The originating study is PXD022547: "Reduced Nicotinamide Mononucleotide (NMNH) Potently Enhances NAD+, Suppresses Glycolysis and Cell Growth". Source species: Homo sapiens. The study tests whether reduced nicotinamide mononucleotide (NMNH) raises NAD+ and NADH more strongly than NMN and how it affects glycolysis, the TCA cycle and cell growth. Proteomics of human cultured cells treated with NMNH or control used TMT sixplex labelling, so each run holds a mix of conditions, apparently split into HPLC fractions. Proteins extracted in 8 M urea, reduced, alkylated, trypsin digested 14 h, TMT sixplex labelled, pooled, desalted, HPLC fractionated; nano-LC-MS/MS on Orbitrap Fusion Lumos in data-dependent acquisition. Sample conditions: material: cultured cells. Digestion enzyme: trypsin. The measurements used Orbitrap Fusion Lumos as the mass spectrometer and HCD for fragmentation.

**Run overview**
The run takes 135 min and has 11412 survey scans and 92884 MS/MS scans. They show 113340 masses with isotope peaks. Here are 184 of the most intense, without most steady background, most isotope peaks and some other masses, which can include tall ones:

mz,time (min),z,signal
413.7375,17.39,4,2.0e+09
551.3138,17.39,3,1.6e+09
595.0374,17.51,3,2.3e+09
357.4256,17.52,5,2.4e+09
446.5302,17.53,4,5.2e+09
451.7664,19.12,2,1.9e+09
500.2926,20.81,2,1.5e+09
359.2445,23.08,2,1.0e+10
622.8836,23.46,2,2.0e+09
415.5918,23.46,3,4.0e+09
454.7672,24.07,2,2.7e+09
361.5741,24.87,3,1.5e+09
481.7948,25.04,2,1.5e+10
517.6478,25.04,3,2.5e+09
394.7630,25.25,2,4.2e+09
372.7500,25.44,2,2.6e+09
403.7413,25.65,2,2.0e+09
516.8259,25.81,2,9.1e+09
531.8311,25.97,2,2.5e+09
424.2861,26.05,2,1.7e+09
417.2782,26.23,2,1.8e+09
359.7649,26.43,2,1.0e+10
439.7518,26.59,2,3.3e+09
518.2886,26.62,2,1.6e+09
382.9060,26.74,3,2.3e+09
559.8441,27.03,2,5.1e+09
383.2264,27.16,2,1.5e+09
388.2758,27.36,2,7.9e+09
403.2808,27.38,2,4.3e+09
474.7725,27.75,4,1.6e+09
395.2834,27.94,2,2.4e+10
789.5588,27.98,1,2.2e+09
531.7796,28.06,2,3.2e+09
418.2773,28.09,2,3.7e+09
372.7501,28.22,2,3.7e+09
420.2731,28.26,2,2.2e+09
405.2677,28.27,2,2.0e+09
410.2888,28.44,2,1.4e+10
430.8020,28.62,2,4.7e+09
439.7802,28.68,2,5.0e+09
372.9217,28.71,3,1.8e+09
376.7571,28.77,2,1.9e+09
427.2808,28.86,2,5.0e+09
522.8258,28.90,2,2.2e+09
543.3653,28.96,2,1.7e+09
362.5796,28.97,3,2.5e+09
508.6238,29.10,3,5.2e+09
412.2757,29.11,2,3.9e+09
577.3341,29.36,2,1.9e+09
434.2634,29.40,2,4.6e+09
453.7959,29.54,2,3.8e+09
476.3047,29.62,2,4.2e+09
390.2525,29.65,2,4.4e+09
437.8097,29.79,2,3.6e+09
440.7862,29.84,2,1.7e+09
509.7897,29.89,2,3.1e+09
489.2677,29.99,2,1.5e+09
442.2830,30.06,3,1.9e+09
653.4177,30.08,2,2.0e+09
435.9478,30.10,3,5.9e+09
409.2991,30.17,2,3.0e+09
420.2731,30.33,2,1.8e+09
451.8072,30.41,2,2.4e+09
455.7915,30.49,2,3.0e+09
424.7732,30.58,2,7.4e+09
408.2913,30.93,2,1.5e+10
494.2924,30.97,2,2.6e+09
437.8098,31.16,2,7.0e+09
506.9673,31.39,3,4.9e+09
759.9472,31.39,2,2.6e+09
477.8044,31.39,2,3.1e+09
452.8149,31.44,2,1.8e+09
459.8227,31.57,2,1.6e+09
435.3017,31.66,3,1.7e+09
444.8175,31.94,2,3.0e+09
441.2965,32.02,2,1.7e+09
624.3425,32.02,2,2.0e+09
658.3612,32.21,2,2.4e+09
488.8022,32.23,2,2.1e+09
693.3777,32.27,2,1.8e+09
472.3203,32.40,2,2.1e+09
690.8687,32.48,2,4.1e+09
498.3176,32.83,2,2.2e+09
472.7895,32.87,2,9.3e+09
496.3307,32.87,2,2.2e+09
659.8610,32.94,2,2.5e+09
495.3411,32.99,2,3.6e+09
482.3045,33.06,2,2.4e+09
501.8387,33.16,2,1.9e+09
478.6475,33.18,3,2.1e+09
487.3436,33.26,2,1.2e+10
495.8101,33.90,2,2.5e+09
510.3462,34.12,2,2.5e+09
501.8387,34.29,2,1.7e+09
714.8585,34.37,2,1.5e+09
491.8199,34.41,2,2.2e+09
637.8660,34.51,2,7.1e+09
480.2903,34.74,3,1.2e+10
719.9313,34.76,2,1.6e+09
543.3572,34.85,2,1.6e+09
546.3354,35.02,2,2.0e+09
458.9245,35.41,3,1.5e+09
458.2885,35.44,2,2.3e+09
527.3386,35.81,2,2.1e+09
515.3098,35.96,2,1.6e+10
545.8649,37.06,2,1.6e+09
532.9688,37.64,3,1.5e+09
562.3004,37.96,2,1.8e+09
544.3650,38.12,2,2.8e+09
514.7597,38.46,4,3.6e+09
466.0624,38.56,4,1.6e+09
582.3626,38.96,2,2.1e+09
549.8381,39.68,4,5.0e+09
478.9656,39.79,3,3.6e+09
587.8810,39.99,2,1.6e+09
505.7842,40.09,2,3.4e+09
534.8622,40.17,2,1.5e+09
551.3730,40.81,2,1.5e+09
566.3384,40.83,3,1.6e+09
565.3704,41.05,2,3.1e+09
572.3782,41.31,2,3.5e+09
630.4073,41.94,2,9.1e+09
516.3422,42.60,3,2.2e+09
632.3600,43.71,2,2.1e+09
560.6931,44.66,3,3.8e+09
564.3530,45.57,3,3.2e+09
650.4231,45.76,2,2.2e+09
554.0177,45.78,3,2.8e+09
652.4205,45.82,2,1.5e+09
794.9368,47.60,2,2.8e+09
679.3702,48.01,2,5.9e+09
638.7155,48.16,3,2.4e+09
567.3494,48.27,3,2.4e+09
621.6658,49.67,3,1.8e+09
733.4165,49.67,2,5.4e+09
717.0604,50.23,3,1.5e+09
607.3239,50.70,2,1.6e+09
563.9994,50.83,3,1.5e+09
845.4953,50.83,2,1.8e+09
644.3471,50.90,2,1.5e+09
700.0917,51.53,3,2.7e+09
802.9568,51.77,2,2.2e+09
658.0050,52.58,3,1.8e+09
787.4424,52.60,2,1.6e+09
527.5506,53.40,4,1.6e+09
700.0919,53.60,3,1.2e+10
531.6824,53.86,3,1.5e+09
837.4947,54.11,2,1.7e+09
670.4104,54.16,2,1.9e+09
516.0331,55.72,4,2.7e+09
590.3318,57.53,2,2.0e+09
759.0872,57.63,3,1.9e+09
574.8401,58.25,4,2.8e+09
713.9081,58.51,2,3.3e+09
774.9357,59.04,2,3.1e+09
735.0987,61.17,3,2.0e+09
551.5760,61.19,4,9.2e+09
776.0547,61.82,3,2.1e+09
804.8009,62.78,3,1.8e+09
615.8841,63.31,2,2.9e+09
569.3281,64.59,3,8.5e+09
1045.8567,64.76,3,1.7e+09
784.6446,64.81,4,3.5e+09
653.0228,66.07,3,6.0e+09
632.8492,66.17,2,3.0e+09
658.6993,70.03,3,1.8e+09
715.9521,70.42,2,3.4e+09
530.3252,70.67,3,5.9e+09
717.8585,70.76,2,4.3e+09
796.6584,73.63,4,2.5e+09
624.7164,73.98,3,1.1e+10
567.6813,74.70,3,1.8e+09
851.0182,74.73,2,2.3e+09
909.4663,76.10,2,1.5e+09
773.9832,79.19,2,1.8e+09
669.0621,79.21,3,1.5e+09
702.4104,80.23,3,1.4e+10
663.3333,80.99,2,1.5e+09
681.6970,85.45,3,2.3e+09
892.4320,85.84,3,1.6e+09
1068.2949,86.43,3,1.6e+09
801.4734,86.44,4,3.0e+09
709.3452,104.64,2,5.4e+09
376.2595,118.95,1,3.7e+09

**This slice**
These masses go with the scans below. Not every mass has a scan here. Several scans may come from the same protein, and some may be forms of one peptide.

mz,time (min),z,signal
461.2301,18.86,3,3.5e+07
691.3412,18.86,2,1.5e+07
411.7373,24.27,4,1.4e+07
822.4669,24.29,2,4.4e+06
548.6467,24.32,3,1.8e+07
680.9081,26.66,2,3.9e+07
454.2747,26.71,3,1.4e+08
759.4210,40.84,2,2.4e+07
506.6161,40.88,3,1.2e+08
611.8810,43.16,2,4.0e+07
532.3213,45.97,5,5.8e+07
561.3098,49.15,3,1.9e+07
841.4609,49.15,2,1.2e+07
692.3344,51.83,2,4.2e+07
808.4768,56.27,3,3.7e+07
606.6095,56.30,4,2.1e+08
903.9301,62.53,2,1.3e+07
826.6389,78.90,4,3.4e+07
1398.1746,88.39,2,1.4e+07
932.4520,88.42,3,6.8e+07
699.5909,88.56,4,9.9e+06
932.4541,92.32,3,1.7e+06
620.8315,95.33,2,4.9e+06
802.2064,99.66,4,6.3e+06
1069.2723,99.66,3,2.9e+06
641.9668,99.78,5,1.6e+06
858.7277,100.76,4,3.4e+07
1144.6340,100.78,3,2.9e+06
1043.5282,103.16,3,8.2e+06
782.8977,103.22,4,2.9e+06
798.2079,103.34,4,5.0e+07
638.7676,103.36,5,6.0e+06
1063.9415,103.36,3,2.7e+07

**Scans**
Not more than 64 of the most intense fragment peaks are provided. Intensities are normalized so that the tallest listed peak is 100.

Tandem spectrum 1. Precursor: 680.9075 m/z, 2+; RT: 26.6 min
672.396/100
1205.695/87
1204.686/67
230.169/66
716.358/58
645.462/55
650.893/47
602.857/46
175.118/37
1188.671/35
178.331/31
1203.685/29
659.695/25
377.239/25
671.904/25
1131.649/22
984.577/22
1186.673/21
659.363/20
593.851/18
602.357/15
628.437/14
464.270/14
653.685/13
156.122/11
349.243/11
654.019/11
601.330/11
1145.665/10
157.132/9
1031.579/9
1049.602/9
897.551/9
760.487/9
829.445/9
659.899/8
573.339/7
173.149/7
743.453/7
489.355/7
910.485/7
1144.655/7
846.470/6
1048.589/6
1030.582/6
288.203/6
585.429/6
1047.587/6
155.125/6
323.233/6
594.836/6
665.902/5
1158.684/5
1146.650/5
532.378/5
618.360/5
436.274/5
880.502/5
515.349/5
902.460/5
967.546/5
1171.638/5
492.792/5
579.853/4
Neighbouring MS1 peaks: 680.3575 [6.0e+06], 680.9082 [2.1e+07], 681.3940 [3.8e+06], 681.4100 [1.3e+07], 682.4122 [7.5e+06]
Fragment matches: 175.118 -> y(1), 230.169 -> whole tag, 349.243 -> a(1), 377.239 -> b(1), 436.274 -> a(2), 464.270 -> b(2), 492.792 -> y(6)^2, 515.349 -> y(2)-NH3, 532.378 -> y(2), 573.339 -> a(3), 593.851 -> b(6)^2, 601.330 -> b(3), 628.437 -> y(3)-NH3, 645.462 -> y(3), 671.904 -> parent-H2O^2, 672.396 -> parent-NH3^2, 716.358 -> b(4), 743.453 -> y(4)-NH3, 760.487 -> y(4), 829.445 -> b(5), 897.551 -> y(5), 967.546 -> y(6)-NH3, 984.577 -> y(6)
Ranked matches:
1. (tmt)-FSHDLK(tmt)R [near certain]

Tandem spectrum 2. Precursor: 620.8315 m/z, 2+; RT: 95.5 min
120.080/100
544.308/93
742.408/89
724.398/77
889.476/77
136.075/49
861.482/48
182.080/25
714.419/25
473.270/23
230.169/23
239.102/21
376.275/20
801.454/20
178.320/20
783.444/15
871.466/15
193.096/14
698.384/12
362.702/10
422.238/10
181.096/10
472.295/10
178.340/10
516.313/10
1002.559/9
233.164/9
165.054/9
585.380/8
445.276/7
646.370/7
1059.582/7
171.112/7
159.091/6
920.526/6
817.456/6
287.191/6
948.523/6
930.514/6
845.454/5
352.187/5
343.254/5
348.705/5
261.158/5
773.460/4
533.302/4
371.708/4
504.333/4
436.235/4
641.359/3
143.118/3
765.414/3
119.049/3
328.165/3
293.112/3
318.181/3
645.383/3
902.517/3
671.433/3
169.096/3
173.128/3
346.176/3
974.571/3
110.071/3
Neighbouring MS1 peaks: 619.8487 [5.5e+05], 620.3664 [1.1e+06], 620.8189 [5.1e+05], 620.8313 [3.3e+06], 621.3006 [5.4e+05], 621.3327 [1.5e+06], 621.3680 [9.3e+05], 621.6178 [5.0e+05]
Fragment matches: 120.080 -> imm(F), 136.075 -> imm(Y), 143.118 -> int LG-CO, 159.091 -> imm(W), 169.096 -> int AP, 171.112 -> int LG, 182.080 -> y(1), 230.169 -> whole tag, 233.164 -> int FL-CO, 239.102 -> y(2), 261.158 -> int FL, 287.191 -> b(1), 318.181 -> int FLG, 328.165 -> int PTF-H2O, 346.176 -> int PTF, 352.187 -> y(3), 445.276 -> a(2), 473.270 -> b(2), 516.313 -> a(3), 544.308 -> b(3), 641.359 -> b(4), 724.398 -> b(5)-H2O, 742.408 -> b(5), 861.482 -> a(6), 871.466 -> b(6)-H2O, 889.476 -> b(6), 974.571 -> a(7), 1002.559 -> b(7), 1059.582 -> b(8)
Ranked matches:
1. (tmt)-GWAPTFLGY [near certain]

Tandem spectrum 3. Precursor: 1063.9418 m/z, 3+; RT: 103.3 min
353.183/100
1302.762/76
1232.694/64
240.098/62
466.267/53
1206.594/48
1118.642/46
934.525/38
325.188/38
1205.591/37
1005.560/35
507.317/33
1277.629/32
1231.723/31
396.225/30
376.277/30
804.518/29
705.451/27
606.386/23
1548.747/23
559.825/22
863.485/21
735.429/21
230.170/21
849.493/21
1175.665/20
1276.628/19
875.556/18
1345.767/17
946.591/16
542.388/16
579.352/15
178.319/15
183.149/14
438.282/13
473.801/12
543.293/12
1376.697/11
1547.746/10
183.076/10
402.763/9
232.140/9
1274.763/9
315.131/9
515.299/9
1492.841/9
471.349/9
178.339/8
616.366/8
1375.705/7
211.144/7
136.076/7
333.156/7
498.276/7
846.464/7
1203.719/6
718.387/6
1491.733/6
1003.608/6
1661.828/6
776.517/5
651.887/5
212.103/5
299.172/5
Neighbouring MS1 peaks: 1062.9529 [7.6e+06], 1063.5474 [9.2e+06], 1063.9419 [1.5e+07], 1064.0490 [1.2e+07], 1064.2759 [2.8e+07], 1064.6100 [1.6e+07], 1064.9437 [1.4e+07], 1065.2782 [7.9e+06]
Fragment matches: 136.076 -> imm(Y), 183.149 -> int PI-CO, 211.144 -> int PI, 230.170 -> whole tag, 299.172 -> int INA, 315.131 -> int AAGD, 325.188 -> int PIN, 333.156 -> int NAF, 376.277 -> y(1), 396.225 -> int APIN, 402.763 -> b(5)^2, 438.282 -> b(6)^2, 471.349 -> b(2), 473.801 -> b(7)^2, 507.317 -> y(2), 542.388 -> b(3), 543.293 -> int PINAF, 559.825 -> b(9)^2, 606.386 -> y(3), 616.366 -> b(10)^2, 651.887 -> b(11)^2, 705.451 -> b(4), 735.429 -> y(4), 804.518 -> b(5), 846.464 -> y(5)-NH3, 849.493 -> b(15)^2, 863.485 -> y(5), 875.556 -> b(6), 934.525 -> y(6), 946.591 -> b(7), 1003.608 -> b(8), 1005.560 -> y(7), 1118.642 -> b(9), 1175.665 -> y(9), 1231.723 -> b(10), 1232.694 -> y(10), 1274.763 -> a(11), 1302.762 -> b(11), 1345.767 -> y(11), 1492.841 -> y(12)
Ranked matches:
1. K(tmt)LAYVAAGDLAPINAFIGGLAAQEVMK(tmt) [very likely]

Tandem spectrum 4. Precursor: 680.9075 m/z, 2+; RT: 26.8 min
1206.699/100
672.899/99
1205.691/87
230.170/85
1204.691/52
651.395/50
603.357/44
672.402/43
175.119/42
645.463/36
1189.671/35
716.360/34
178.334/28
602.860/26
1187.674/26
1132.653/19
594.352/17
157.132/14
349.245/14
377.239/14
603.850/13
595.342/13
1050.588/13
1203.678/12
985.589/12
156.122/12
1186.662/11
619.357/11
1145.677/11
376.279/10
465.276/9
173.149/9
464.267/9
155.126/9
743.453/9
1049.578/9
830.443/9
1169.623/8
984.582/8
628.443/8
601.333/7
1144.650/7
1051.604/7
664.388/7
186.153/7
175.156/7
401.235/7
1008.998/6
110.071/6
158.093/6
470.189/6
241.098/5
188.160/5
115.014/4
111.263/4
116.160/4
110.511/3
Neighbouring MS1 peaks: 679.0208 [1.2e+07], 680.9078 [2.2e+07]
The same precursor as scan 1 and at about the same time. Recurring here: that scan's b(1), b(2), b(3), b(4), y(1), y(3) and y(6).
Fragment matches: 110.071 -> imm(H), 158.093 -> y(1)-NH3, 175.119 -> y(1), 230.170 -> whole tag, 349.245 -> a(1), 377.239 -> b(1), 464.267 -> b(2), 601.333 -> b(3), 628.443 -> y(3)-NH3, 645.463 -> y(3), 672.402 -> parent-NH3^2, 716.360 -> b(4), 984.582 -> y(6)
Ranked matches:
1. (tmt)-FSHDLK(tmt)R [very likely]

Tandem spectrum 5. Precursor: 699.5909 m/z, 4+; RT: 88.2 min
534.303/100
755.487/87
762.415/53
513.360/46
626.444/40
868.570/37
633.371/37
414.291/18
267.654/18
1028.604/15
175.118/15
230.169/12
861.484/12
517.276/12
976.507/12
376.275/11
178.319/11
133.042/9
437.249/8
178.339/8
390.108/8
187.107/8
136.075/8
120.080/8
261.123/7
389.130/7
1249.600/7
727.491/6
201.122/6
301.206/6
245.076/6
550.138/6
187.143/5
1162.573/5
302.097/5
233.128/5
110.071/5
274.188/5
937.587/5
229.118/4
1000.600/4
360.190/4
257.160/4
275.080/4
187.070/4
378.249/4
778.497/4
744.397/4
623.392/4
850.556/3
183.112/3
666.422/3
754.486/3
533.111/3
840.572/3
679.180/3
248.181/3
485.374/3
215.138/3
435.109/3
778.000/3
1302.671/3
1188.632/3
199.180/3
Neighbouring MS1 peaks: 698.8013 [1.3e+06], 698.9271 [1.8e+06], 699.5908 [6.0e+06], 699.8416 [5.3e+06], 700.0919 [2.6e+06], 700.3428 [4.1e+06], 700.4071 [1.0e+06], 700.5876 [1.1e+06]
Fragment matches: 133.042 -> imm(C(cam)), 136.075 -> imm(Y), 175.118 -> y(1), 187.070 -> int GE, 201.122 -> int VE-CO, 229.118 -> int VE, 230.169 -> whole tag, 233.128 -> int PY-CO, 245.076 -> int DE, 257.160 -> y(2)-NH3, 261.123 -> int PY, 267.654 -> y(4)^2, 274.188 -> y(2), 275.080 -> int C(cam)N, 301.206 -> b(1), 302.097 -> int GED, 360.190 -> int VPY, 389.130 -> int DESG, 390.108 -> int C(cam)ND, 414.291 -> b(2), 435.109 -> int C(cam)C(cam)N, 437.249 -> y(3), 513.360 -> b(3), 517.276 -> y(4)-NH3, 534.303 -> y(4), 550.138 -> int C(cam)C(cam)ND, 626.444 -> b(4), 633.371 -> y(5), 727.491 -> a(5), 744.397 -> y(6)-H2O, 755.487 -> b(5), 762.415 -> y(6), 840.572 -> a(6), 850.556 -> b(6)-H2O, 861.484 -> y(7), 868.570 -> b(6), 976.507 -> y(8), 1000.600 -> a(7), 1028.604 -> b(7), 1162.573 -> y(10), 1188.632 -> b(8), 1249.600 -> y(11), 1302.671 -> b(9)
Ranked matches:
1. (tmt)-ALVLELC(cam)C(cam)NDESGEDVEVPYVR [near certain]

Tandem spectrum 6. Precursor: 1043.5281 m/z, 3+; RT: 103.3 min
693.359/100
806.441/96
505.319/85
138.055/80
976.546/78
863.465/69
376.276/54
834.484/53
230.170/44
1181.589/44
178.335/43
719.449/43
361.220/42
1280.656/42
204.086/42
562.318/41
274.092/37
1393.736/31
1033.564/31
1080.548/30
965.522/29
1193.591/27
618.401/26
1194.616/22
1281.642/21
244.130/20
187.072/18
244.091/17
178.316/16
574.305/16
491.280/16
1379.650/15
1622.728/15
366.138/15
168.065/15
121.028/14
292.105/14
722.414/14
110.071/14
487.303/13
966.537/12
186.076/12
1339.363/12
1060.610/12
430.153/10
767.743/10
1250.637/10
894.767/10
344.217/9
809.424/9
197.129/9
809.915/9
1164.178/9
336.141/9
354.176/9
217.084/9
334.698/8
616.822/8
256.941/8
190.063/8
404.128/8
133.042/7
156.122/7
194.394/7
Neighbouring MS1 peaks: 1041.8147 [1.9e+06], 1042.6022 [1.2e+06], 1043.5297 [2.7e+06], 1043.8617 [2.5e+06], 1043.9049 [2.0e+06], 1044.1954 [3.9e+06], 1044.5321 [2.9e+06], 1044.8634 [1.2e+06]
Fragment matches: 133.042 -> imm(C(cam)), 187.072 -> int GE, 230.170 -> whole tag, 244.091 -> int GEG, 344.217 -> b(1), 376.276 -> y(1), 487.303 -> y(2)-H2O, 491.280 -> b(2), 505.319 -> y(2), 562.318 -> b(3), 618.401 -> y(3), 693.359 -> b(4), 719.449 -> y(4), 806.441 -> b(5), 809.424 -> y(12)-H2O^2, 809.915 -> y(12)-NH3^2, 834.484 -> y(5), 863.465 -> b(6), 965.522 -> y(6), 976.546 -> b(7), 1033.564 -> b(8), 1080.548 -> y(7), 1181.589 -> y(8), 1193.591 -> b(9), 1250.637 -> b(10), 1280.656 -> y(9), 1379.650 -> b(11), 1393.736 -> y(10), 1622.728 -> b(14)
Ranked matches:
1. (tmt)-NFAMIGLGC(cam)GEGGEIIVTDMDTIEK(tmt) [near certain]

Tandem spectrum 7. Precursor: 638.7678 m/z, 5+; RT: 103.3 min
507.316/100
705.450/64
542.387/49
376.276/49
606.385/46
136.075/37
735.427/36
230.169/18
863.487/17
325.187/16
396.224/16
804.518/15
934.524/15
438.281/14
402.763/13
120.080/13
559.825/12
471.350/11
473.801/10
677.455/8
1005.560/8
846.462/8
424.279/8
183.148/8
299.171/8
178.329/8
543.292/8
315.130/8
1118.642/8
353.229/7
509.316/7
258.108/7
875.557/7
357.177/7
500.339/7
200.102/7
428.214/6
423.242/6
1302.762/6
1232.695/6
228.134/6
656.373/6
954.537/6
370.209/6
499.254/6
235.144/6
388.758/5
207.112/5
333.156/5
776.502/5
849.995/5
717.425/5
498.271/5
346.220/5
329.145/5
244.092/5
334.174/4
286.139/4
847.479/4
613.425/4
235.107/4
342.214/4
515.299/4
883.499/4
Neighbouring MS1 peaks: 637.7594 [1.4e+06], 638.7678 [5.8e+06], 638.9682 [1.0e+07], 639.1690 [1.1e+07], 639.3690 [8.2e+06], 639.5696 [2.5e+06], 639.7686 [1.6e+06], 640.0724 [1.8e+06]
The same neutral mass as scan 3, in a different charge state and at about the same time. Shared peaks include scan 3's y(1), y(2), y(3), y(4), y(5), y(6), y(7) and y(10).
Fragment matches: 120.080 -> imm(F), 136.075 -> imm(Y), 200.102 -> int AQ, 207.112 -> int AY-CO, 228.134 -> int IN, 230.169 -> whole tag, 235.107 -> int AY, 244.092 -> int AGD, 258.108 -> int QE, 286.139 -> int GDL, 299.171 -> int INA, 315.130 -> int AAGD, 325.187 -> int PIN, 329.145 -> int AQE, 333.156 -> int NAF, 334.174 -> int AYV, 353.229 -> b(4)^2, 357.177 -> int QEV, 376.276 -> y(1), 396.224 -> int APIN, 402.763 -> b(5)^2, 423.242 -> y(5)-H2O^2, 428.214 -> int AQEV, 438.281 -> b(6)^2, 471.350 -> b(2), 473.801 -> b(7)^2, 507.316 -> y(2), 542.387 -> b(3), 543.292 -> int PINAF, 559.825 -> b(9)^2, 606.385 -> y(3), 656.373 -> int PINAFI, 677.455 -> a(4), 705.450 -> b(4), 735.427 -> y(4), 804.518 -> b(5), 846.462 -> y(5)-NH3, 863.487 -> y(5), 875.557 -> b(6), 934.524 -> y(6), 1005.560 -> y(7), 1118.642 -> b(9), 1232.695 -> y(10), 1302.762 -> b(11)
Ranked matches:
1. K(tmt)LAYVAAGDLAPINAFIGGLAAQEVMK(tmt) [very likely]

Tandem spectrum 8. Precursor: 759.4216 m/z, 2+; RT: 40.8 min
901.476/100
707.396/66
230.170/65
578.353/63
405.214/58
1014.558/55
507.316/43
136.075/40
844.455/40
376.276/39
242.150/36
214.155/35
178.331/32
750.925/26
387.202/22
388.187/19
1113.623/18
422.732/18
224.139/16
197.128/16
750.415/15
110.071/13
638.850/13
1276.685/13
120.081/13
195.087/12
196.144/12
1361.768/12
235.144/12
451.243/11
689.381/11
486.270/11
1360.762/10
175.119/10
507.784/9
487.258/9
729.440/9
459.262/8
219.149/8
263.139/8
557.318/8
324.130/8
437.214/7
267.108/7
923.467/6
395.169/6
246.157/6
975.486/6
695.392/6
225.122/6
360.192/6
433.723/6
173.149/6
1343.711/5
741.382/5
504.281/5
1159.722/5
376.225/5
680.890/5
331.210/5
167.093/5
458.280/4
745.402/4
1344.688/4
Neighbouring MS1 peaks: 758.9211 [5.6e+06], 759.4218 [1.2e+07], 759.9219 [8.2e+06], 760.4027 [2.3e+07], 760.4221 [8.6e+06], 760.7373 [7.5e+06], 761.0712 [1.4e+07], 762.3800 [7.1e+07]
Fragment matches: 110.071 -> imm(H), 136.075 -> imm(Y), 167.093 -> int GH-CO, 195.087 -> int GH, 214.155 -> a(2), 224.139 -> b(2)-H2O, 225.122 -> b(2)-NH3, 230.170 -> whole tag, 235.144 -> int YV-CO, 242.150 -> b(2), 263.139 -> int YV, 267.108 -> int HE, 324.130 -> int GHE, 376.225 -> int LYV, 376.276 -> y(1), 387.202 -> b(3)-H2O, 388.187 -> b(3)-NH3, 395.169 -> int GHEA, 405.214 -> b(3), 422.732 -> y(5)^2, 437.214 -> int LGHE, 451.243 -> y(6)^2, 486.270 -> b(4)-H2O, 487.258 -> b(4)-NH3, 504.281 -> b(4), 507.316 -> y(2), 507.784 -> y(7)^2, 557.318 -> y(8)^2, 578.353 -> y(3), 638.850 -> y(9)^2, 689.381 -> y(4)-H2O, 695.392 -> y(10)^2, 707.396 -> y(4), 750.415 -> parent-H2O^2, 844.455 -> y(5), 901.476 -> y(6), 923.467 -> b(8)-NH3, 1014.558 -> y(7), 1113.623 -> y(8), 1276.685 -> y(9)
Ranked matches:
1. QLYVLGHEAMK(tmt) [near certain]

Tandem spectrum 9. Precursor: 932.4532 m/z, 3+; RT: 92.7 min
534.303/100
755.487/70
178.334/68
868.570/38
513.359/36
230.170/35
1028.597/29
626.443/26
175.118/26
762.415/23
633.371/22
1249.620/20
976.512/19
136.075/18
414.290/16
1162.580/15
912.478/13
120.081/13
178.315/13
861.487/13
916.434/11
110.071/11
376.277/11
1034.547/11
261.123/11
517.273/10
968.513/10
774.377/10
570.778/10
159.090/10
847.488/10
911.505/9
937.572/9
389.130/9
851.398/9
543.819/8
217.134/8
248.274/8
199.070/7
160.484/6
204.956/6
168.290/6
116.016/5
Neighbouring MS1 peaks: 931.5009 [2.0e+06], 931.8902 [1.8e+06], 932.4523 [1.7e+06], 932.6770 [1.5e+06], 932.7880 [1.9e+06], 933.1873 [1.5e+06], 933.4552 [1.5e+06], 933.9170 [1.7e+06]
The same neutral mass as scan 5, at another charge, but 4 min later. Shared peaks include scan 5's b(7), y(1), y(4), y(5), y(6), y(7), y(8) and y(10).
Fragment matches: 136.075 -> imm(Y), 175.118 -> y(1), 230.170 -> whole tag, 261.123 -> int PY, 389.130 -> int DESG, 414.290 -> b(2), 513.359 -> b(3), 517.273 -> y(4)-NH3, 534.303 -> y(4), 626.443 -> b(4), 633.371 -> y(5), 755.487 -> b(5), 762.415 -> y(6), 861.487 -> y(7), 868.570 -> b(6), 976.512 -> y(8), 1028.597 -> b(7), 1162.580 -> y(10)
Ranked matches:
1. (tmt)-ALVLELC(cam)C(cam)NDESGEDVEVPYVR [near certain]

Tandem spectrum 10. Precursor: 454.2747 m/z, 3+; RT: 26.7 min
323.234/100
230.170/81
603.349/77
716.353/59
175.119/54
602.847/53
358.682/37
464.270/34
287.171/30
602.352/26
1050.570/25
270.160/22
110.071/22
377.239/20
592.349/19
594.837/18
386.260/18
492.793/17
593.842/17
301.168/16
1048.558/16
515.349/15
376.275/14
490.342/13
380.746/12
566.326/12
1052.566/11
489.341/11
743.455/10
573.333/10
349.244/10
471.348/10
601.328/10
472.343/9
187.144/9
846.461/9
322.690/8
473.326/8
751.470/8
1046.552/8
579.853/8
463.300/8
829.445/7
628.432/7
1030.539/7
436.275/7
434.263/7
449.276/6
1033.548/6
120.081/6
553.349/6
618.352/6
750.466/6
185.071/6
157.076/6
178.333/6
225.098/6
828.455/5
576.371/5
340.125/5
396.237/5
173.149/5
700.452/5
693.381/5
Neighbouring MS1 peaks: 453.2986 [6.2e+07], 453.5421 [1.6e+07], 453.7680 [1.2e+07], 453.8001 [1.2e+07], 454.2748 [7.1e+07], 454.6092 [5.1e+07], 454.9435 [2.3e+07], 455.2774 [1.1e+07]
The same neutral mass as scan 1, at another charge and at about the same time. Recurring here: that scan's b(1), b(2), b(3), b(4), b(5), y(1) and y(6)^2.
Fragment matches: 110.071 -> imm(H), 120.081 -> imm(F), 175.119 -> y(1), 225.098 -> int SH, 230.170 -> whole tag, 301.168 -> b(3)^2, 323.234 -> y(3)^2, 340.125 -> int SHD, 349.244 -> a(1), 358.682 -> b(4)^2, 377.239 -> b(1), 380.746 -> y(4)^2, 436.275 -> a(2), 449.276 -> y(5)^2, 464.270 -> b(2), 471.348 -> int LK(tmt), 492.793 -> y(6)^2, 515.349 -> y(2)-NH3, 573.333 -> a(3), 601.328 -> b(3), 628.432 -> y(3)-NH3, 716.353 -> b(4), 743.455 -> y(4)-NH3, 829.445 -> b(5)
Ranked matches:
1. (tmt)-FSHDLK(tmt)R [near certain]

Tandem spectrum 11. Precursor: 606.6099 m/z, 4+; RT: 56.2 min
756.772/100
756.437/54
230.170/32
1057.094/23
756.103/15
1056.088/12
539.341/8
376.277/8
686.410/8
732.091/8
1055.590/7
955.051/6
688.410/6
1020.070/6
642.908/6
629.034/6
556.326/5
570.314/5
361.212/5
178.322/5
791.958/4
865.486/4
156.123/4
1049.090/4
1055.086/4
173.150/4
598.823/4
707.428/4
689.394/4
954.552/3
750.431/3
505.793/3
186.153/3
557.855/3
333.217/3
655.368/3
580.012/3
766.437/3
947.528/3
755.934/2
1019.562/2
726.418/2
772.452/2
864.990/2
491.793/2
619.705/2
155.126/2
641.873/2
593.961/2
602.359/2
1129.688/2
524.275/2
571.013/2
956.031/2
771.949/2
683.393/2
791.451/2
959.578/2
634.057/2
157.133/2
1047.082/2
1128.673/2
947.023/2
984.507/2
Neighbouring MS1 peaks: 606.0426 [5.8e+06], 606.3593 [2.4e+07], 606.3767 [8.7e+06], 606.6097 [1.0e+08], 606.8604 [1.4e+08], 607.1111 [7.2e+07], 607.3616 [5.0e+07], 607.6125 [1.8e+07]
Fragment matches: 230.170 -> whole tag, 333.217 -> a(1), 361.212 -> b(1), 376.277 -> y(1), 505.793 -> b(4)^2, 524.275 -> b(2), 539.341 -> y(2), 557.855 -> y(5)^2, 570.314 -> b(5)^2, 580.012 -> b(9)^3, 598.823 -> b(6)^2, 602.359 -> parent-NH3^4, 629.034 -> b(10)^3, 634.057 -> y(10)^3, 642.908 -> y(7)^2, 655.368 -> b(7)^2, 683.393 -> b(11)^3, 686.410 -> y(3), 688.410 -> y(11)^3, 707.428 -> y(8)^2, 771.949 -> y(9)^2, 772.452 -> y(9)^2 M+1
Ranked matches:
1. (tmt)-MYK(tmt)EEGLK(tmt)AFYK(tmt) [near certain]

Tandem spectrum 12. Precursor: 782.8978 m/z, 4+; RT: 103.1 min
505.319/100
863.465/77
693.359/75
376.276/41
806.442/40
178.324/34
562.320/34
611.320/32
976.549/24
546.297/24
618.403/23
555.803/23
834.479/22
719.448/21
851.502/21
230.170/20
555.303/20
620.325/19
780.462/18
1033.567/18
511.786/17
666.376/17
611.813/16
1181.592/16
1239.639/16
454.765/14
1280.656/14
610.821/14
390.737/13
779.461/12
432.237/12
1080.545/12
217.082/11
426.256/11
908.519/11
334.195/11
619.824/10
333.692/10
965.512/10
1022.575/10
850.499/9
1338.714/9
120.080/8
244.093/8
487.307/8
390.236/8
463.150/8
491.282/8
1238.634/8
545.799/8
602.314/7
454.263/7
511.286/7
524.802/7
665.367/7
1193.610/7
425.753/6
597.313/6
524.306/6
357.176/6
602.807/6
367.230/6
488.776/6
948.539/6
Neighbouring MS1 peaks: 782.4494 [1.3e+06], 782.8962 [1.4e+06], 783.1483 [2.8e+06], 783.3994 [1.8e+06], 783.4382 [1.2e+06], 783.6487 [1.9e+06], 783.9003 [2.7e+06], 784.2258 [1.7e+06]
Same neutral mass as scan 6, at another charge and at about the same time. The peaks in common include that scan's y(2), y(3), y(4), y(5), y(6), y(7), y(8) and y(9).
Fragment matches: 120.080 -> imm(F), 217.082 -> int TD, 230.170 -> whole tag, 244.093 -> int GEG, 357.176 -> int GGEI, 376.276 -> y(1), 463.150 -> int TDMD, 487.307 -> y(2)-H2O, 491.282 -> b(2), 505.319 -> y(2), 562.320 -> b(3), 618.403 -> y(3), 665.367 -> a(4), 693.359 -> b(4), 719.448 -> y(4), 806.442 -> b(5), 834.479 -> y(5), 863.465 -> b(6), 965.512 -> y(6), 976.549 -> b(7), 1033.567 -> b(8), 1080.545 -> y(7), 1181.592 -> y(8), 1193.610 -> b(9), 1280.656 -> y(9)
Ranked matches:
1. (tmt)-NFAMIGLGC(cam)GEGGEIIVTDMDTIEK(tmt) [near certain]

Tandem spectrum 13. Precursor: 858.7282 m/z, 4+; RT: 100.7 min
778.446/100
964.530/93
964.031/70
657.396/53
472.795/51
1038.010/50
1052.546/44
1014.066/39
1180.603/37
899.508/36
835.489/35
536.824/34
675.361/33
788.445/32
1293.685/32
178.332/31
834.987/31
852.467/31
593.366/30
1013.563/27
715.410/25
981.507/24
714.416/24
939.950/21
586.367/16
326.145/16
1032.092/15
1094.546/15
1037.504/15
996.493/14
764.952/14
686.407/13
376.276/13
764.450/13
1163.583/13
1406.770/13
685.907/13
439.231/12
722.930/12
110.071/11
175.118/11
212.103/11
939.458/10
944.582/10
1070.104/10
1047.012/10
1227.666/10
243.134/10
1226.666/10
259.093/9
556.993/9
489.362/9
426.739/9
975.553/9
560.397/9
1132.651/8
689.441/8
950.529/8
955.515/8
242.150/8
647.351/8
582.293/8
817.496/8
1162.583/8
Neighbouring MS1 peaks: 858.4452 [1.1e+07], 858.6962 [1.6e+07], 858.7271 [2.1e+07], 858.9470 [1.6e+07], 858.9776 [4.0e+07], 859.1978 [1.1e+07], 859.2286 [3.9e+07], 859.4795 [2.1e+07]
Fragment matches: 110.071 -> imm(H), 175.118 -> y(1), 242.150 -> int QL, 243.134 -> int LE, 259.093 -> int EE, 426.739 -> y(7)^2, 472.795 -> b(4)^2, 536.824 -> b(5)^2, 582.293 -> y(10)-NH3^2, 586.367 -> y(5), 593.366 -> b(6)^2, 647.351 -> y(11)^2, 657.396 -> b(7)^2, 685.907 -> b(8)^2, 686.407 -> b(8)^2 M+1, 714.416 -> b(9)^2, 715.410 -> y(6), 778.446 -> b(10)^2, 834.987 -> b(11)^2, 835.489 -> b(11)^2 M+1, 852.467 -> y(7), 899.508 -> b(12)^2, 944.582 -> b(4), 955.515 -> b(13)-NH3^2, 964.031 -> b(13)^2, 964.530 -> b(13)^2 M+1, 981.507 -> y(8), 1013.563 -> b(14)^2, 1014.066 -> b(14)^2 M+1, 1052.546 -> y(9), 1070.104 -> b(15)^2, 1163.583 -> y(10)-NH3, 1180.603 -> y(10), 1293.685 -> y(11), 1406.770 -> y(12)
Ranked matches:
1. (tmt)-K(tmt)LEDQLQGGQLEEVILQAEHELNLAR [near certain]

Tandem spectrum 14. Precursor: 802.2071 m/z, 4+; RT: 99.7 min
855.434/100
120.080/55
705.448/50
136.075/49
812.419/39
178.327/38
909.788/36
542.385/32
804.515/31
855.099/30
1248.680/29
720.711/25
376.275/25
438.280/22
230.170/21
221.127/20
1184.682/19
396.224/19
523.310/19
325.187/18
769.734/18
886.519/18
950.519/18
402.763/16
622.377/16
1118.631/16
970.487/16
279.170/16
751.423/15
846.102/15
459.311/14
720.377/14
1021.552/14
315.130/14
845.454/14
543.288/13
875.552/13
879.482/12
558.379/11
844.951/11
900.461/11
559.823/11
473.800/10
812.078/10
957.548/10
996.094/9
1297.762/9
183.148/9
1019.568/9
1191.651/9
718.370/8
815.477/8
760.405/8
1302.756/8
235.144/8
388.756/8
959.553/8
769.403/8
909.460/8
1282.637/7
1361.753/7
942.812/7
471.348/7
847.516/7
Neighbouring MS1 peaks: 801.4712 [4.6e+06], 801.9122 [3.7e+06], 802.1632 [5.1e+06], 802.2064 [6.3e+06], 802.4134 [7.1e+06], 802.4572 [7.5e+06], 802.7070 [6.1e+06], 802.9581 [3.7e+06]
Compared with scan 3, the neutral mass is about 16.00 Da heavier. Recurring here: that scan's b(5)^2, b(6), b(6)^2, b(7)^2, b(9), b(9)^2, b(11) and y(1). Moved by the same mass: scan 3's y(2) to 523.310, y(3) to 622.377, y(4) to 751.423, y(5) to 879.482, y(6) to 950.519.
Fragment matches: 120.080 -> imm(F), 136.075 -> imm(Y), 230.170 -> whole tag, 315.130 -> int AAGD, 325.187 -> int PIN, 376.275 -> y(1), 396.224 -> int APIN, 402.763 -> b(5)^2, 438.280 -> b(6)^2, 459.311 -> y(2)-CH4SO, 471.348 -> b(2), 473.800 -> b(7)^2, 523.310 -> y(2), 542.385 -> b(3), 543.288 -> int PINAF, 558.379 -> y(3)-CH4SO, 559.823 -> b(9)^2, 622.377 -> y(3), 705.448 -> b(4), 751.423 -> y(4), 804.515 -> b(5), 815.477 -> y(5)-CH4SO, 875.552 -> b(6), 879.482 -> y(5), 886.519 -> y(6)-CH4SO, 950.519 -> y(6), 957.548 -> y(7)-CH4SO, 1021.552 -> y(7), 1118.631 -> b(9), 1184.682 -> y(10)-CH4SO, 1191.651 -> y(9), 1248.680 -> y(10), 1297.762 -> y(11)-CH4SO, 1302.756 -> b(11), 1361.753 -> y(11)
Ranked matches:
1. K(tmt)LAYVAAGDLAPINAFIGGLAAQEVM(ox)K(tmt) [near certain]

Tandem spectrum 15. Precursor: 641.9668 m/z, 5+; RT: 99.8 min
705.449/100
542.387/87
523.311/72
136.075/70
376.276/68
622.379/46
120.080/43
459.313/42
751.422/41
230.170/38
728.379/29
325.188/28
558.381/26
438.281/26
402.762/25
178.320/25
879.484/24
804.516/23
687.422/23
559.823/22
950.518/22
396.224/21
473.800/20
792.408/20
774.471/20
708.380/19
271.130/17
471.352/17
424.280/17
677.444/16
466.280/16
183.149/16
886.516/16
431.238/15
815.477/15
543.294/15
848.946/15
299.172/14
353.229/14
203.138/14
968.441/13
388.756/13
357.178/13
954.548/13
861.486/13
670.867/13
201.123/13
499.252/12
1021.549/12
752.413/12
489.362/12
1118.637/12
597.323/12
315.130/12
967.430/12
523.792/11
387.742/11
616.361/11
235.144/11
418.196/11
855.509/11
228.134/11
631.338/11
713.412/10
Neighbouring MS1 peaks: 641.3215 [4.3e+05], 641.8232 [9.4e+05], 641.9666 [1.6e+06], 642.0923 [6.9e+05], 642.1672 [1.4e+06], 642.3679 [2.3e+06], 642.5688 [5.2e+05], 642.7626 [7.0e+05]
Same neutral mass as scan 14, at another charge and at about the same time. Shared peaks include scan 14's b(9)^2, y(1), y(2), y(3), y(4), y(5), y(6) and y(7).
Fragment matches: 120.080 -> imm(F), 136.075 -> imm(Y), 228.134 -> int IN, 230.170 -> whole tag, 299.172 -> int INA, 315.130 -> int AAGD, 325.188 -> int PIN, 353.229 -> b(4)^2, 357.178 -> int QEV, 376.276 -> y(1), 396.224 -> int APIN, 402.762 -> b(5)^2, 431.238 -> y(5)-H2O^2, 438.281 -> b(6)^2, 459.313 -> y(2)-CH4SO, 471.352 -> b(2), 473.800 -> b(7)^2, 523.311 -> y(2), 542.387 -> b(3), 543.294 -> int PINAF, 558.381 -> y(3)-CH4SO, 559.823 -> b(9)^2, 616.361 -> b(10)^2, 622.379 -> y(3), 687.422 -> y(4)-CH4SO, 705.449 -> b(4), 751.422 -> y(4), 804.516 -> b(5), 815.477 -> y(5)-CH4SO, 879.484 -> y(5), 886.516 -> y(6)-CH4SO, 950.518 -> y(6), 1021.549 -> y(7), 1118.637 -> b(9)
Ranked matches:
1. K(tmt)LAYVAAGDLAPINAFIGGLAAQEVM(ox)K(tmt) [very likely]
2. (tmt)-KLAYVAAGDLAPINAFIGGLAAQEVM(ox)K(tmt) [long shot]
The doubt is over which residue is modified.

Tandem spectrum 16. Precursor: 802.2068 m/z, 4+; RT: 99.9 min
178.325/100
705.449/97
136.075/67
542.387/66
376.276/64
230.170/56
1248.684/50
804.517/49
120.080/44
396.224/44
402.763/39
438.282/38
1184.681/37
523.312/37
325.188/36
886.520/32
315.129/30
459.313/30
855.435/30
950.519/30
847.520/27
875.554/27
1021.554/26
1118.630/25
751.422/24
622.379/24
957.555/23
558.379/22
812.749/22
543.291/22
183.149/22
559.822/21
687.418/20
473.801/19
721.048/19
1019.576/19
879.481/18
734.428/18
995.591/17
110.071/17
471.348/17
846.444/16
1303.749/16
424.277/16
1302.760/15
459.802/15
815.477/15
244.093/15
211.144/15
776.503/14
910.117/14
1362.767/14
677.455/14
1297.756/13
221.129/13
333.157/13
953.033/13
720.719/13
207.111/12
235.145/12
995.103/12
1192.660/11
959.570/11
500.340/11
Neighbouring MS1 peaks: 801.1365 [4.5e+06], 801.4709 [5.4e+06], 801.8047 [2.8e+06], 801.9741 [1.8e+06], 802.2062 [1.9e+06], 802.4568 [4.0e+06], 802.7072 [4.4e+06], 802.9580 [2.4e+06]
The same neutral mass as scan 15, at another charge and at about the same time. The peaks in common include that scan's b(9)^2, y(1), y(2), y(3), y(4), y(5), y(6) and y(7).
Fragment matches: 120.080 -> imm(F), 136.075 -> imm(Y), 183.149 -> int PI-CO, 211.144 -> int PI, 230.170 -> whole tag, 244.093 -> int AGD, 315.129 -> int AAGD, 325.188 -> int PIN, 333.157 -> int NAF, 376.276 -> y(1), 396.224 -> int APIN, 402.763 -> b(5)^2, 438.282 -> b(6)^2, 459.313 -> y(2)-CH4SO, 471.348 -> b(2), 473.801 -> b(7)^2, 523.312 -> y(2), 542.387 -> b(3), 543.291 -> int PINAF, 558.379 -> y(3)-CH4SO, 559.822 -> b(9)^2, 622.379 -> y(3), 677.455 -> a(4), 705.449 -> b(4), 751.422 -> y(4), 804.517 -> b(5), 815.477 -> y(5)-CH4SO, 875.554 -> b(6), 879.481 -> y(5), 886.520 -> y(6)-CH4SO, 950.519 -> y(6), 957.555 -> y(7)-CH4SO, 1021.554 -> y(7), 1118.630 -> b(9), 1184.681 -> y(10)-CH4SO, 1248.684 -> y(10), 1302.760 -> b(11)
Ranked matches:
1. K(tmt)LAYVAAGDLAPINAFIGGLAAQEVM(ox)K(tmt) [near certain]

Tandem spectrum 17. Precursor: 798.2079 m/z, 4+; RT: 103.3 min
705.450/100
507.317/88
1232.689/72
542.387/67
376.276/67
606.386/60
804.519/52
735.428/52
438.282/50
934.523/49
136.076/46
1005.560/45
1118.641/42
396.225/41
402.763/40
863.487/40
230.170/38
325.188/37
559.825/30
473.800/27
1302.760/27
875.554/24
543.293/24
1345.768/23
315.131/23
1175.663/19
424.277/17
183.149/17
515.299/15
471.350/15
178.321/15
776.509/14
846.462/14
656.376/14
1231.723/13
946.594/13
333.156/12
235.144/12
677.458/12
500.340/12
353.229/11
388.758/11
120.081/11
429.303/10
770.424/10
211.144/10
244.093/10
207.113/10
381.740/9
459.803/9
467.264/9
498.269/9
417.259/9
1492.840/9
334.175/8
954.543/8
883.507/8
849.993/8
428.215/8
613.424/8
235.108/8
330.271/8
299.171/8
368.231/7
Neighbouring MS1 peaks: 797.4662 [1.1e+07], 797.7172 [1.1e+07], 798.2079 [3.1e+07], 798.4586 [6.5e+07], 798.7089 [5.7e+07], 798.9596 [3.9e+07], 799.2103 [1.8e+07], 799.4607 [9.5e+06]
The same neutral mass as scan 7, at another charge and at about the same time. The peaks in common include that scan's y(1), y(2), y(3), y(4), y(5), y(6), y(7) and y(10).
Fragment matches: 120.081 -> imm(F), 136.076 -> imm(Y), 183.149 -> int PI-CO, 207.113 -> int AY-CO, 211.144 -> int PI, 230.170 -> whole tag, 235.108 -> int AY, 244.093 -> int AGD, 299.171 -> int INA, 315.131 -> int AAGD, 325.188 -> int PIN, 330.271 -> a(1), 333.156 -> int NAF, 334.175 -> int AYV, 353.229 -> b(4)^2, 376.276 -> y(1), 396.225 -> int APIN, 402.763 -> b(5)^2, 428.215 -> int AQEV, 438.282 -> b(6)^2, 471.350 -> b(2), 473.800 -> b(7)^2, 507.317 -> y(2), 542.387 -> b(3), 543.293 -> int PINAF, 559.825 -> b(9)^2, 606.386 -> y(3), 656.376 -> int PINAFI, 677.458 -> a(4), 705.450 -> b(4), 735.428 -> y(4), 804.519 -> b(5), 846.462 -> y(5)-NH3, 863.487 -> y(5), 875.554 -> b(6), 934.523 -> y(6), 946.594 -> b(7), 1005.560 -> y(7), 1118.641 -> b(9), 1175.663 -> y(9), 1231.723 -> b(10), 1232.689 -> y(10), 1302.760 -> b(11), 1345.768 -> y(11), 1492.840 -> y(12)
Ranked matches:
1. K(tmt)LAYVAAGDLAPINAFIGGLAAQEVMK(tmt) [near certain]

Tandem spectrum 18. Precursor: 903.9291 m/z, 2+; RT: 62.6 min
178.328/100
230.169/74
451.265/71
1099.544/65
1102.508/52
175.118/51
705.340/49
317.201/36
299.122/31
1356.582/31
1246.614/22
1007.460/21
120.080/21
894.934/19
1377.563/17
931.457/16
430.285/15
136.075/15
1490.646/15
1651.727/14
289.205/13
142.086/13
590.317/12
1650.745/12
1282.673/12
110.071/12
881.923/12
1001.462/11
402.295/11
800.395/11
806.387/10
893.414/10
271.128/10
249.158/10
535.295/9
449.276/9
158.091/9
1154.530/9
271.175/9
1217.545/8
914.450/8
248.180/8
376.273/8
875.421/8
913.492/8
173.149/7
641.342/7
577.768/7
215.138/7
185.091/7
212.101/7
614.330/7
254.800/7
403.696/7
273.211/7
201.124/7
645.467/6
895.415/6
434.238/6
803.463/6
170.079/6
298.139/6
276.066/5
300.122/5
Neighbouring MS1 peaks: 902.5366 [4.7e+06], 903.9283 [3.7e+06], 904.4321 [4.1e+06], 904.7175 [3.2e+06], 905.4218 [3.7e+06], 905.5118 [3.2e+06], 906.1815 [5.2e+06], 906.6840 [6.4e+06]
Fragment matches: 120.080 -> imm(F), 136.075 -> imm(Y), 158.091 -> y(1)-NH3, 175.118 -> y(1), 230.169 -> whole tag, 271.175 -> y(2)-NH3, 276.066 -> int C(cam)D, 289.205 -> a(1), 317.201 -> b(1), 402.295 -> a(2), 430.285 -> b(2), 434.238 -> y(3)-NH3, 451.265 -> y(3), 590.317 -> b(3), 705.340 -> b(4), 800.395 -> y(6), 806.387 -> b(5), 875.421 -> b(6)-H2O, 893.414 -> b(6), 895.415 -> parent-NH3^2, 1001.462 -> y(8), 1007.460 -> b(7), 1102.508 -> y(9), 1154.530 -> b(8), 1217.545 -> y(10), 1356.582 -> b(10), 1377.563 -> y(11), 1490.646 -> y(12)
Ranked matches:
1. (tmt)-SIC(cam)DTSNFSDYIR [near certain]

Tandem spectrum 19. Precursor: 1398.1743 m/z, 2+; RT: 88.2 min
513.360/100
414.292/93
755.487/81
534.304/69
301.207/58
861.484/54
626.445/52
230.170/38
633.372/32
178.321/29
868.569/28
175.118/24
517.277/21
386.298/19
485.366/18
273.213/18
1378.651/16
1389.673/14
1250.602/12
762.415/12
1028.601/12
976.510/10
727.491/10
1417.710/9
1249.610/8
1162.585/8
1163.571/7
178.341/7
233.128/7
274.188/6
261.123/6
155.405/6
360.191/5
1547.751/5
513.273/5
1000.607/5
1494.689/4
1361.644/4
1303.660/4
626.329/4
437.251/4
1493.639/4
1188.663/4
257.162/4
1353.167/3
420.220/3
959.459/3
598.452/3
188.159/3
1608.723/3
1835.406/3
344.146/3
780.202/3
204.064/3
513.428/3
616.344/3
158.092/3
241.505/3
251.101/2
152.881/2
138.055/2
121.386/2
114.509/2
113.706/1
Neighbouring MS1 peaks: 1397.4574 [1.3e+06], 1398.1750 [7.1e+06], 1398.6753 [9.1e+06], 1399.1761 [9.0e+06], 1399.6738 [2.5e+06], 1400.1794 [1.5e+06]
Same neutral mass as scan 5, in a different charge state and at about the same time. Shared peaks include that scan's y(3), y(4), y(5), y(6), y(7), y(8), y(10) and y(11).
Fragment matches: 158.092 -> y(1)-NH3, 175.118 -> y(1), 230.170 -> whole tag, 233.128 -> int PY-CO, 257.162 -> y(2)-NH3, 261.123 -> int PY, 273.213 -> a(1), 274.188 -> y(2), 301.207 -> b(1), 344.146 -> int EDV, 360.191 -> int VPY, 386.298 -> a(2), 414.292 -> b(2), 420.220 -> y(3)-NH3, 437.251 -> y(3), 485.366 -> a(3), 513.360 -> b(3), 517.277 -> y(4)-NH3, 534.304 -> y(4), 598.452 -> a(4), 616.344 -> y(5)-NH3, 626.445 -> b(4), 633.372 -> y(5), 727.491 -> a(5), 755.487 -> b(5), 762.415 -> y(6), 861.484 -> y(7), 868.569 -> b(6), 976.510 -> y(8), 1000.607 -> a(7), 1028.601 -> b(7), 1162.585 -> y(10), 1249.610 -> y(11), 1378.651 -> y(12), 1389.673 -> parent-NH3^2, 1417.710 -> b(10)
Ranked matches:
1. (tmt)-ALVLELC(cam)C(cam)NDESGEDVEVPYVR [near certain]

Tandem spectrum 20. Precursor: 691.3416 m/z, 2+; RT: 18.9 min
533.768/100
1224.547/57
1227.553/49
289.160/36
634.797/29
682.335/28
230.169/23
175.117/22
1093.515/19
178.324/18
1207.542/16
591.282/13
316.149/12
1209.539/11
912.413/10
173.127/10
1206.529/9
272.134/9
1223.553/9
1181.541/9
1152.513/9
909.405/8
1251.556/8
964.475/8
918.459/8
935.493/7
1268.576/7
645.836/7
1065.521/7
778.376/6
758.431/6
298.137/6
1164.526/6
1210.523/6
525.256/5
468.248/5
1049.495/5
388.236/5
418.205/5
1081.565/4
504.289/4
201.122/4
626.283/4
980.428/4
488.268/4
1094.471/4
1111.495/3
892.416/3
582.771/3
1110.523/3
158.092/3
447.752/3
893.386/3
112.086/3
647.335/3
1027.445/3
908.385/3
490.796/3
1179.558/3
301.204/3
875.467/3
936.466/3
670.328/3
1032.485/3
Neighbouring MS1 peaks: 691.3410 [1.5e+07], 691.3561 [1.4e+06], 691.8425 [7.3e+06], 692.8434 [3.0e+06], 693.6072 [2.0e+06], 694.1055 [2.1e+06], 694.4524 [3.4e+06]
Fragment matches: 112.086 -> imm(R-NH3), 158.092 -> y(1)-NH3, 173.127 -> a(2), 175.117 -> y(1), 201.122 -> b(2), 230.169 -> whole tag, 272.134 -> y(2)-NH3, 289.160 -> y(2), 298.137 -> b(3)-H2O, 316.149 -> b(3), 388.236 -> y(4)^2, 418.205 -> y(3), 468.248 -> y(5)^2, 525.256 -> y(6)-NH3^2, 533.768 -> y(6)^2, 582.771 -> y(7)-NH3^2, 591.282 -> y(7)^2, 626.283 -> y(8)-NH3^2, 634.797 -> y(8)^2, 647.335 -> int C(cam)K(tmt)E, 682.335 -> parent-H2O^2, 758.431 -> y(4)-NH3, 778.376 -> int MC(cam)K(tmt)E, 918.459 -> y(5)-NH3, 935.493 -> y(5), 964.475 -> b(6), 1049.495 -> y(6)-NH3, 1065.521 -> a(7), 1093.515 -> b(7), 1164.526 -> y(7)-NH3, 1179.558 -> a(8), 1181.541 -> y(7), 1207.542 -> b(8), 1251.556 -> y(8)-NH3, 1268.576 -> y(8)
Ranked matches:
1. ISDMC(cam)K(tmt)ENR [near certain]

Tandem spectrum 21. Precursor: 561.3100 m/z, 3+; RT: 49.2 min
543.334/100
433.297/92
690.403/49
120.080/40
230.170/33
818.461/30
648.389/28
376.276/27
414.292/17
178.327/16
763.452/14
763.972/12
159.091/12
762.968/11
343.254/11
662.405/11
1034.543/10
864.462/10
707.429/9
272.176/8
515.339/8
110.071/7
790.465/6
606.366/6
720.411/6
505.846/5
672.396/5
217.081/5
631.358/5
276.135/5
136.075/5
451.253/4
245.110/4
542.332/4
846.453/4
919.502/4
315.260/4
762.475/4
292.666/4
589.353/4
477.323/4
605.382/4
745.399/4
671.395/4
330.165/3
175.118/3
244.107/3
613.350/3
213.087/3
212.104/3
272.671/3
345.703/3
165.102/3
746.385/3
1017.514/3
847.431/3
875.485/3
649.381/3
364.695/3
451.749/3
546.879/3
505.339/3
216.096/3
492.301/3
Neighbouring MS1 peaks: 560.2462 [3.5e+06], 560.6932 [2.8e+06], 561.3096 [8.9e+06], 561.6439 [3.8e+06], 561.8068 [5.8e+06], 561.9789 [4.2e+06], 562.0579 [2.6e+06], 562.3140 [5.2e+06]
Fragment matches: 120.080 -> imm(F), 216.096 -> int SQ, 217.081 -> int TD, 230.170 -> whole tag, 272.671 -> y(3)-NH3^2, 276.135 -> int FQ, 315.260 -> a(1), 343.254 -> b(1), 376.276 -> y(1), 414.292 -> b(2), 433.297 -> y(2), 515.339 -> a(3), 543.334 -> b(3), 631.358 -> y(4)-NH3, 648.389 -> y(4), 662.405 -> a(4), 672.396 -> b(4)-H2O, 690.403 -> b(4), 745.399 -> y(5)-H2O, 746.385 -> y(5)-NH3, 790.465 -> a(5), 818.461 -> b(5), 846.453 -> y(6)-H2O, 847.431 -> y(6)-NH3, 864.462 -> y(6), 919.502 -> b(6), 1017.514 -> b(7)-NH3, 1034.543 -> b(7)
Ranked matches:
1. (tmt)-LAEFQTDSQGK(tmt) [near certain]

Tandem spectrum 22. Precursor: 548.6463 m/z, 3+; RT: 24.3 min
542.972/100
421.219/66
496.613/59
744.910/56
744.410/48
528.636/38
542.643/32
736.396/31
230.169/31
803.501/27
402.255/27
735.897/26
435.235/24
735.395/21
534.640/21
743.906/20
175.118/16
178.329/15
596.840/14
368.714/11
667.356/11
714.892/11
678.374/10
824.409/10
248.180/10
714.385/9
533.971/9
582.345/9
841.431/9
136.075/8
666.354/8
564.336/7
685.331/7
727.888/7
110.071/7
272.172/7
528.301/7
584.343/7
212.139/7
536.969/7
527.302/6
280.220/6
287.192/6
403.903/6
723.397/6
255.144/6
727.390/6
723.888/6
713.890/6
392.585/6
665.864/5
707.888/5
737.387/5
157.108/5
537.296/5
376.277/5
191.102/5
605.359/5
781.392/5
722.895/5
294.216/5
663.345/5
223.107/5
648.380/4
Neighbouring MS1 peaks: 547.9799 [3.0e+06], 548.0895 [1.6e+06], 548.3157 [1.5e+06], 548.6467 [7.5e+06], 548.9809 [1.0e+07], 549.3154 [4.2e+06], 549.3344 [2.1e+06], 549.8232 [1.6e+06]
Fragment matches: 136.075 -> imm(Y), 157.108 -> y(1)-H2O, 175.118 -> y(1), 230.169 -> whole tag, 255.144 -> y(2)-NH3, 272.172 -> y(2), 294.216 -> b(1)^2, 402.255 -> b(3)^2, 421.219 -> y(6)^2, 435.235 -> y(3), 527.302 -> b(5)^2, 542.643 -> parent-H2O^3, 542.972 -> parent-NH3^3, 596.840 -> b(6)-NH3^2, 678.374 -> b(7)-NH3^2, 803.501 -> b(3), 824.409 -> y(6)-NH3, 841.431 -> y(6)
Ranked matches:
1. (tmt)-K(tmt)TDSYRYPR [near certain]

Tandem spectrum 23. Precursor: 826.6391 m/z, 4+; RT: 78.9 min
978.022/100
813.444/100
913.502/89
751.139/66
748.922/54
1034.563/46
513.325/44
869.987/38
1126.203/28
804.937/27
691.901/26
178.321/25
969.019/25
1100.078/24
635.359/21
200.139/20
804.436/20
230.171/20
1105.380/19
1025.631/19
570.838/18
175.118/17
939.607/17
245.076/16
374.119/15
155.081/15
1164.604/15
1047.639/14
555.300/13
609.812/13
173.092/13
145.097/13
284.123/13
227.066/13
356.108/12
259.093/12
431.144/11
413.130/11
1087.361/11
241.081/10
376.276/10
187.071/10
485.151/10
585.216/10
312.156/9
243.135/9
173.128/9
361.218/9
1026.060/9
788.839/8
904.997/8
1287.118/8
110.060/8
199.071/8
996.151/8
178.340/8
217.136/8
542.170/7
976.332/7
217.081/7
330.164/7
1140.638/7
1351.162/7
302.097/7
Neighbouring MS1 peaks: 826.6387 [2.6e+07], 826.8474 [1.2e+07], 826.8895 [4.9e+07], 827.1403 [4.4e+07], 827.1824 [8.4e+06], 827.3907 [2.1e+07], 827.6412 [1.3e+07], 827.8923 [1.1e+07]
Fragment matches: 145.097 -> a(2), 155.081 -> b(2)-H2O, 173.092 -> b(2), 175.118 -> y(1), 187.071 -> int GE, 199.071 -> int ES-H2O, 217.081 -> int ES, 227.066 -> int ED-H2O, 230.171 -> whole tag, 241.081 -> int EE-H2O, 243.135 -> int IE, 245.076 -> int ED, 259.093 -> int EE, 284.123 -> b(3)-H2O, 302.097 -> int EDG, 312.156 -> int IES-H2O, 330.164 -> int IES, 356.108 -> int EED-H2O, 361.218 -> y(3), 374.119 -> int EED, 431.144 -> int EDGE, 513.325 -> y(7)^2, 555.300 -> y(5), 570.838 -> y(8)^2, 585.216 -> b(6)-H2O, 635.359 -> y(9)^2, 691.901 -> y(10)^2, 748.922 -> y(11)^2, 804.436 -> y(12)-H2O^2, 804.937 -> y(12)-NH3^2, 813.444 -> y(12)^2, 869.987 -> y(13)^2, 913.502 -> y(14)^2, 969.019 -> y(15)-H2O^2, 976.332 -> b(9), 978.022 -> y(15)^2, 1026.060 -> y(16)-NH3^2, 1034.563 -> y(16)^2, 1087.361 -> b(10)-H2O, 1100.078 -> y(17)^2, 1105.380 -> b(10), 1164.604 -> y(18)^2, 1351.162 -> y(21)^2
Ranked matches:
1. ATEDGEEDEEMIESIENLEDLK(tmt)GHSVR [near certain]

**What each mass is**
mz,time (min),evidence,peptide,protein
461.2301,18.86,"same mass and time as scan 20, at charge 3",ISDMC(cam)K(tmt)ENR,MCM2
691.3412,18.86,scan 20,ISDMC(cam)K(tmt)ENR,MCM2
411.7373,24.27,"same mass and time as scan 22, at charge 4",(tmt)-K(tmt)TDSYRYPR,DPP9
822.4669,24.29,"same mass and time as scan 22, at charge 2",(tmt)-K(tmt)TDSYRYPR,DPP9
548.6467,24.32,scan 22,(tmt)-K(tmt)TDSYRYPR,DPP9
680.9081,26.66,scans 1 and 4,(tmt)-FSHDLK(tmt)R,MCM2
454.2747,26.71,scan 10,(tmt)-FSHDLK(tmt)R,MCM2
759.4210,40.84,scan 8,QLYVLGHEAMK(tmt),UBA1
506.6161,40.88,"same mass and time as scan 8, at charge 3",QLYVLGHEAMK(tmt),UBA1
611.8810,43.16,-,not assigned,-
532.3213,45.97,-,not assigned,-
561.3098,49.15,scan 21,(tmt)-LAEFQTDSQGK(tmt),DPP9
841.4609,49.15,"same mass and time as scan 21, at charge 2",(tmt)-LAEFQTDSQGK(tmt),DPP9
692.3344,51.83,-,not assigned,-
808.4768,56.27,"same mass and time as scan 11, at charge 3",(tmt)-MYK(tmt)EEGLK(tmt)AFYK(tmt),SLC25A3
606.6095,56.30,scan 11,(tmt)-MYK(tmt)EEGLK(tmt)AFYK(tmt),SLC25A3
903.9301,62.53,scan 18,(tmt)-SIC(cam)DTSNFSDYIR,UBA1
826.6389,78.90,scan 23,ATEDGEEDEEMIESIENLEDLK(tmt)GHSVR,MCM2
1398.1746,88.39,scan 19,(tmt)-ALVLELC(cam)C(cam)NDESGEDVEVPYVR,UBA1
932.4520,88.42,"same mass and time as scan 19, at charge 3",(tmt)-ALVLELC(cam)C(cam)NDESGEDVEVPYVR,UBA1
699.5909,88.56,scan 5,(tmt)-ALVLELC(cam)C(cam)NDESGEDVEVPYVR,UBA1
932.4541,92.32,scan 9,(tmt)-ALVLELC(cam)C(cam)NDESGEDVEVPYVR,UBA1
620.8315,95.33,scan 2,(tmt)-GWAPTFLGY,SLC25A3
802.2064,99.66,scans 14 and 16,K(tmt)LAYVAAGDLAPINAFIGGLAAQEVM(ox)K(tmt),UBA1
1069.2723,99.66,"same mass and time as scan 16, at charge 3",K(tmt)LAYVAAGDLAPINAFIGGLAAQEVM(ox)K(tmt),UBA1
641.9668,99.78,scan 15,K(tmt)LAYVAAGDLAPINAFIGGLAAQEVM(ox)K(tmt) (site uncertain),UBA1
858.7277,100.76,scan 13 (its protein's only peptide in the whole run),(tmt)-K(tmt)LEDQLQGGQLEEVILQAEHELNLAR,NDUFA5 (rests on one peptide)
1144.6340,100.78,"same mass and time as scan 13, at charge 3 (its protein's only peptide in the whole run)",(tmt)-K(tmt)LEDQLQGGQLEEVILQAEHELNLAR,NDUFA5 (rests on one peptide)
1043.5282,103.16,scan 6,(tmt)-NFAMIGLGC(cam)GEGGEIIVTDMDTIEK(tmt),UBA1
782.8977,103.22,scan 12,(tmt)-NFAMIGLGC(cam)GEGGEIIVTDMDTIEK(tmt),UBA1
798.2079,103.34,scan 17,K(tmt)LAYVAAGDLAPINAFIGGLAAQEVMK(tmt),UBA1
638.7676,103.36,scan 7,K(tmt)LAYVAAGDLAPINAFIGGLAAQEVMK(tmt),UBA1
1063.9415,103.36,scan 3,K(tmt)LAYVAAGDLAPINAFIGGLAAQEVMK(tmt),UBA1

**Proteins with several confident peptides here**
- Scans 1, 4, 10, 20 and 23: 3 peptides of DNA replication licensing factor MCM2 (MCM2, P49736). These scans cover residues 157-183, 219-227 and 891-897 of its 904 residues.
- Scans 2 and 11: 2 peptides of Solute carrier family 25 member 3 (SLC25A3, Q00325). These scans cover residues 122-130 and 207-218 of its 362 residues.
- Scans 3, 5, 6, 7, 8, 9, 12, 14, 15, 16, 17, 18 and 19: 5 peptides of Ubiquitin-like modifier-activating enzyme 1 (UBA1, P22314). These scans cover residues 58-68, 276-288, 385-411, 486-510 and 1033-1054 of its 1058 residues.
- Scans 21 and 22: 2 peptides of Dipeptidyl peptidase 9 (DPP9, Q86TI2). These scans cover residues 299-307 and 319-329 of its 863 residues.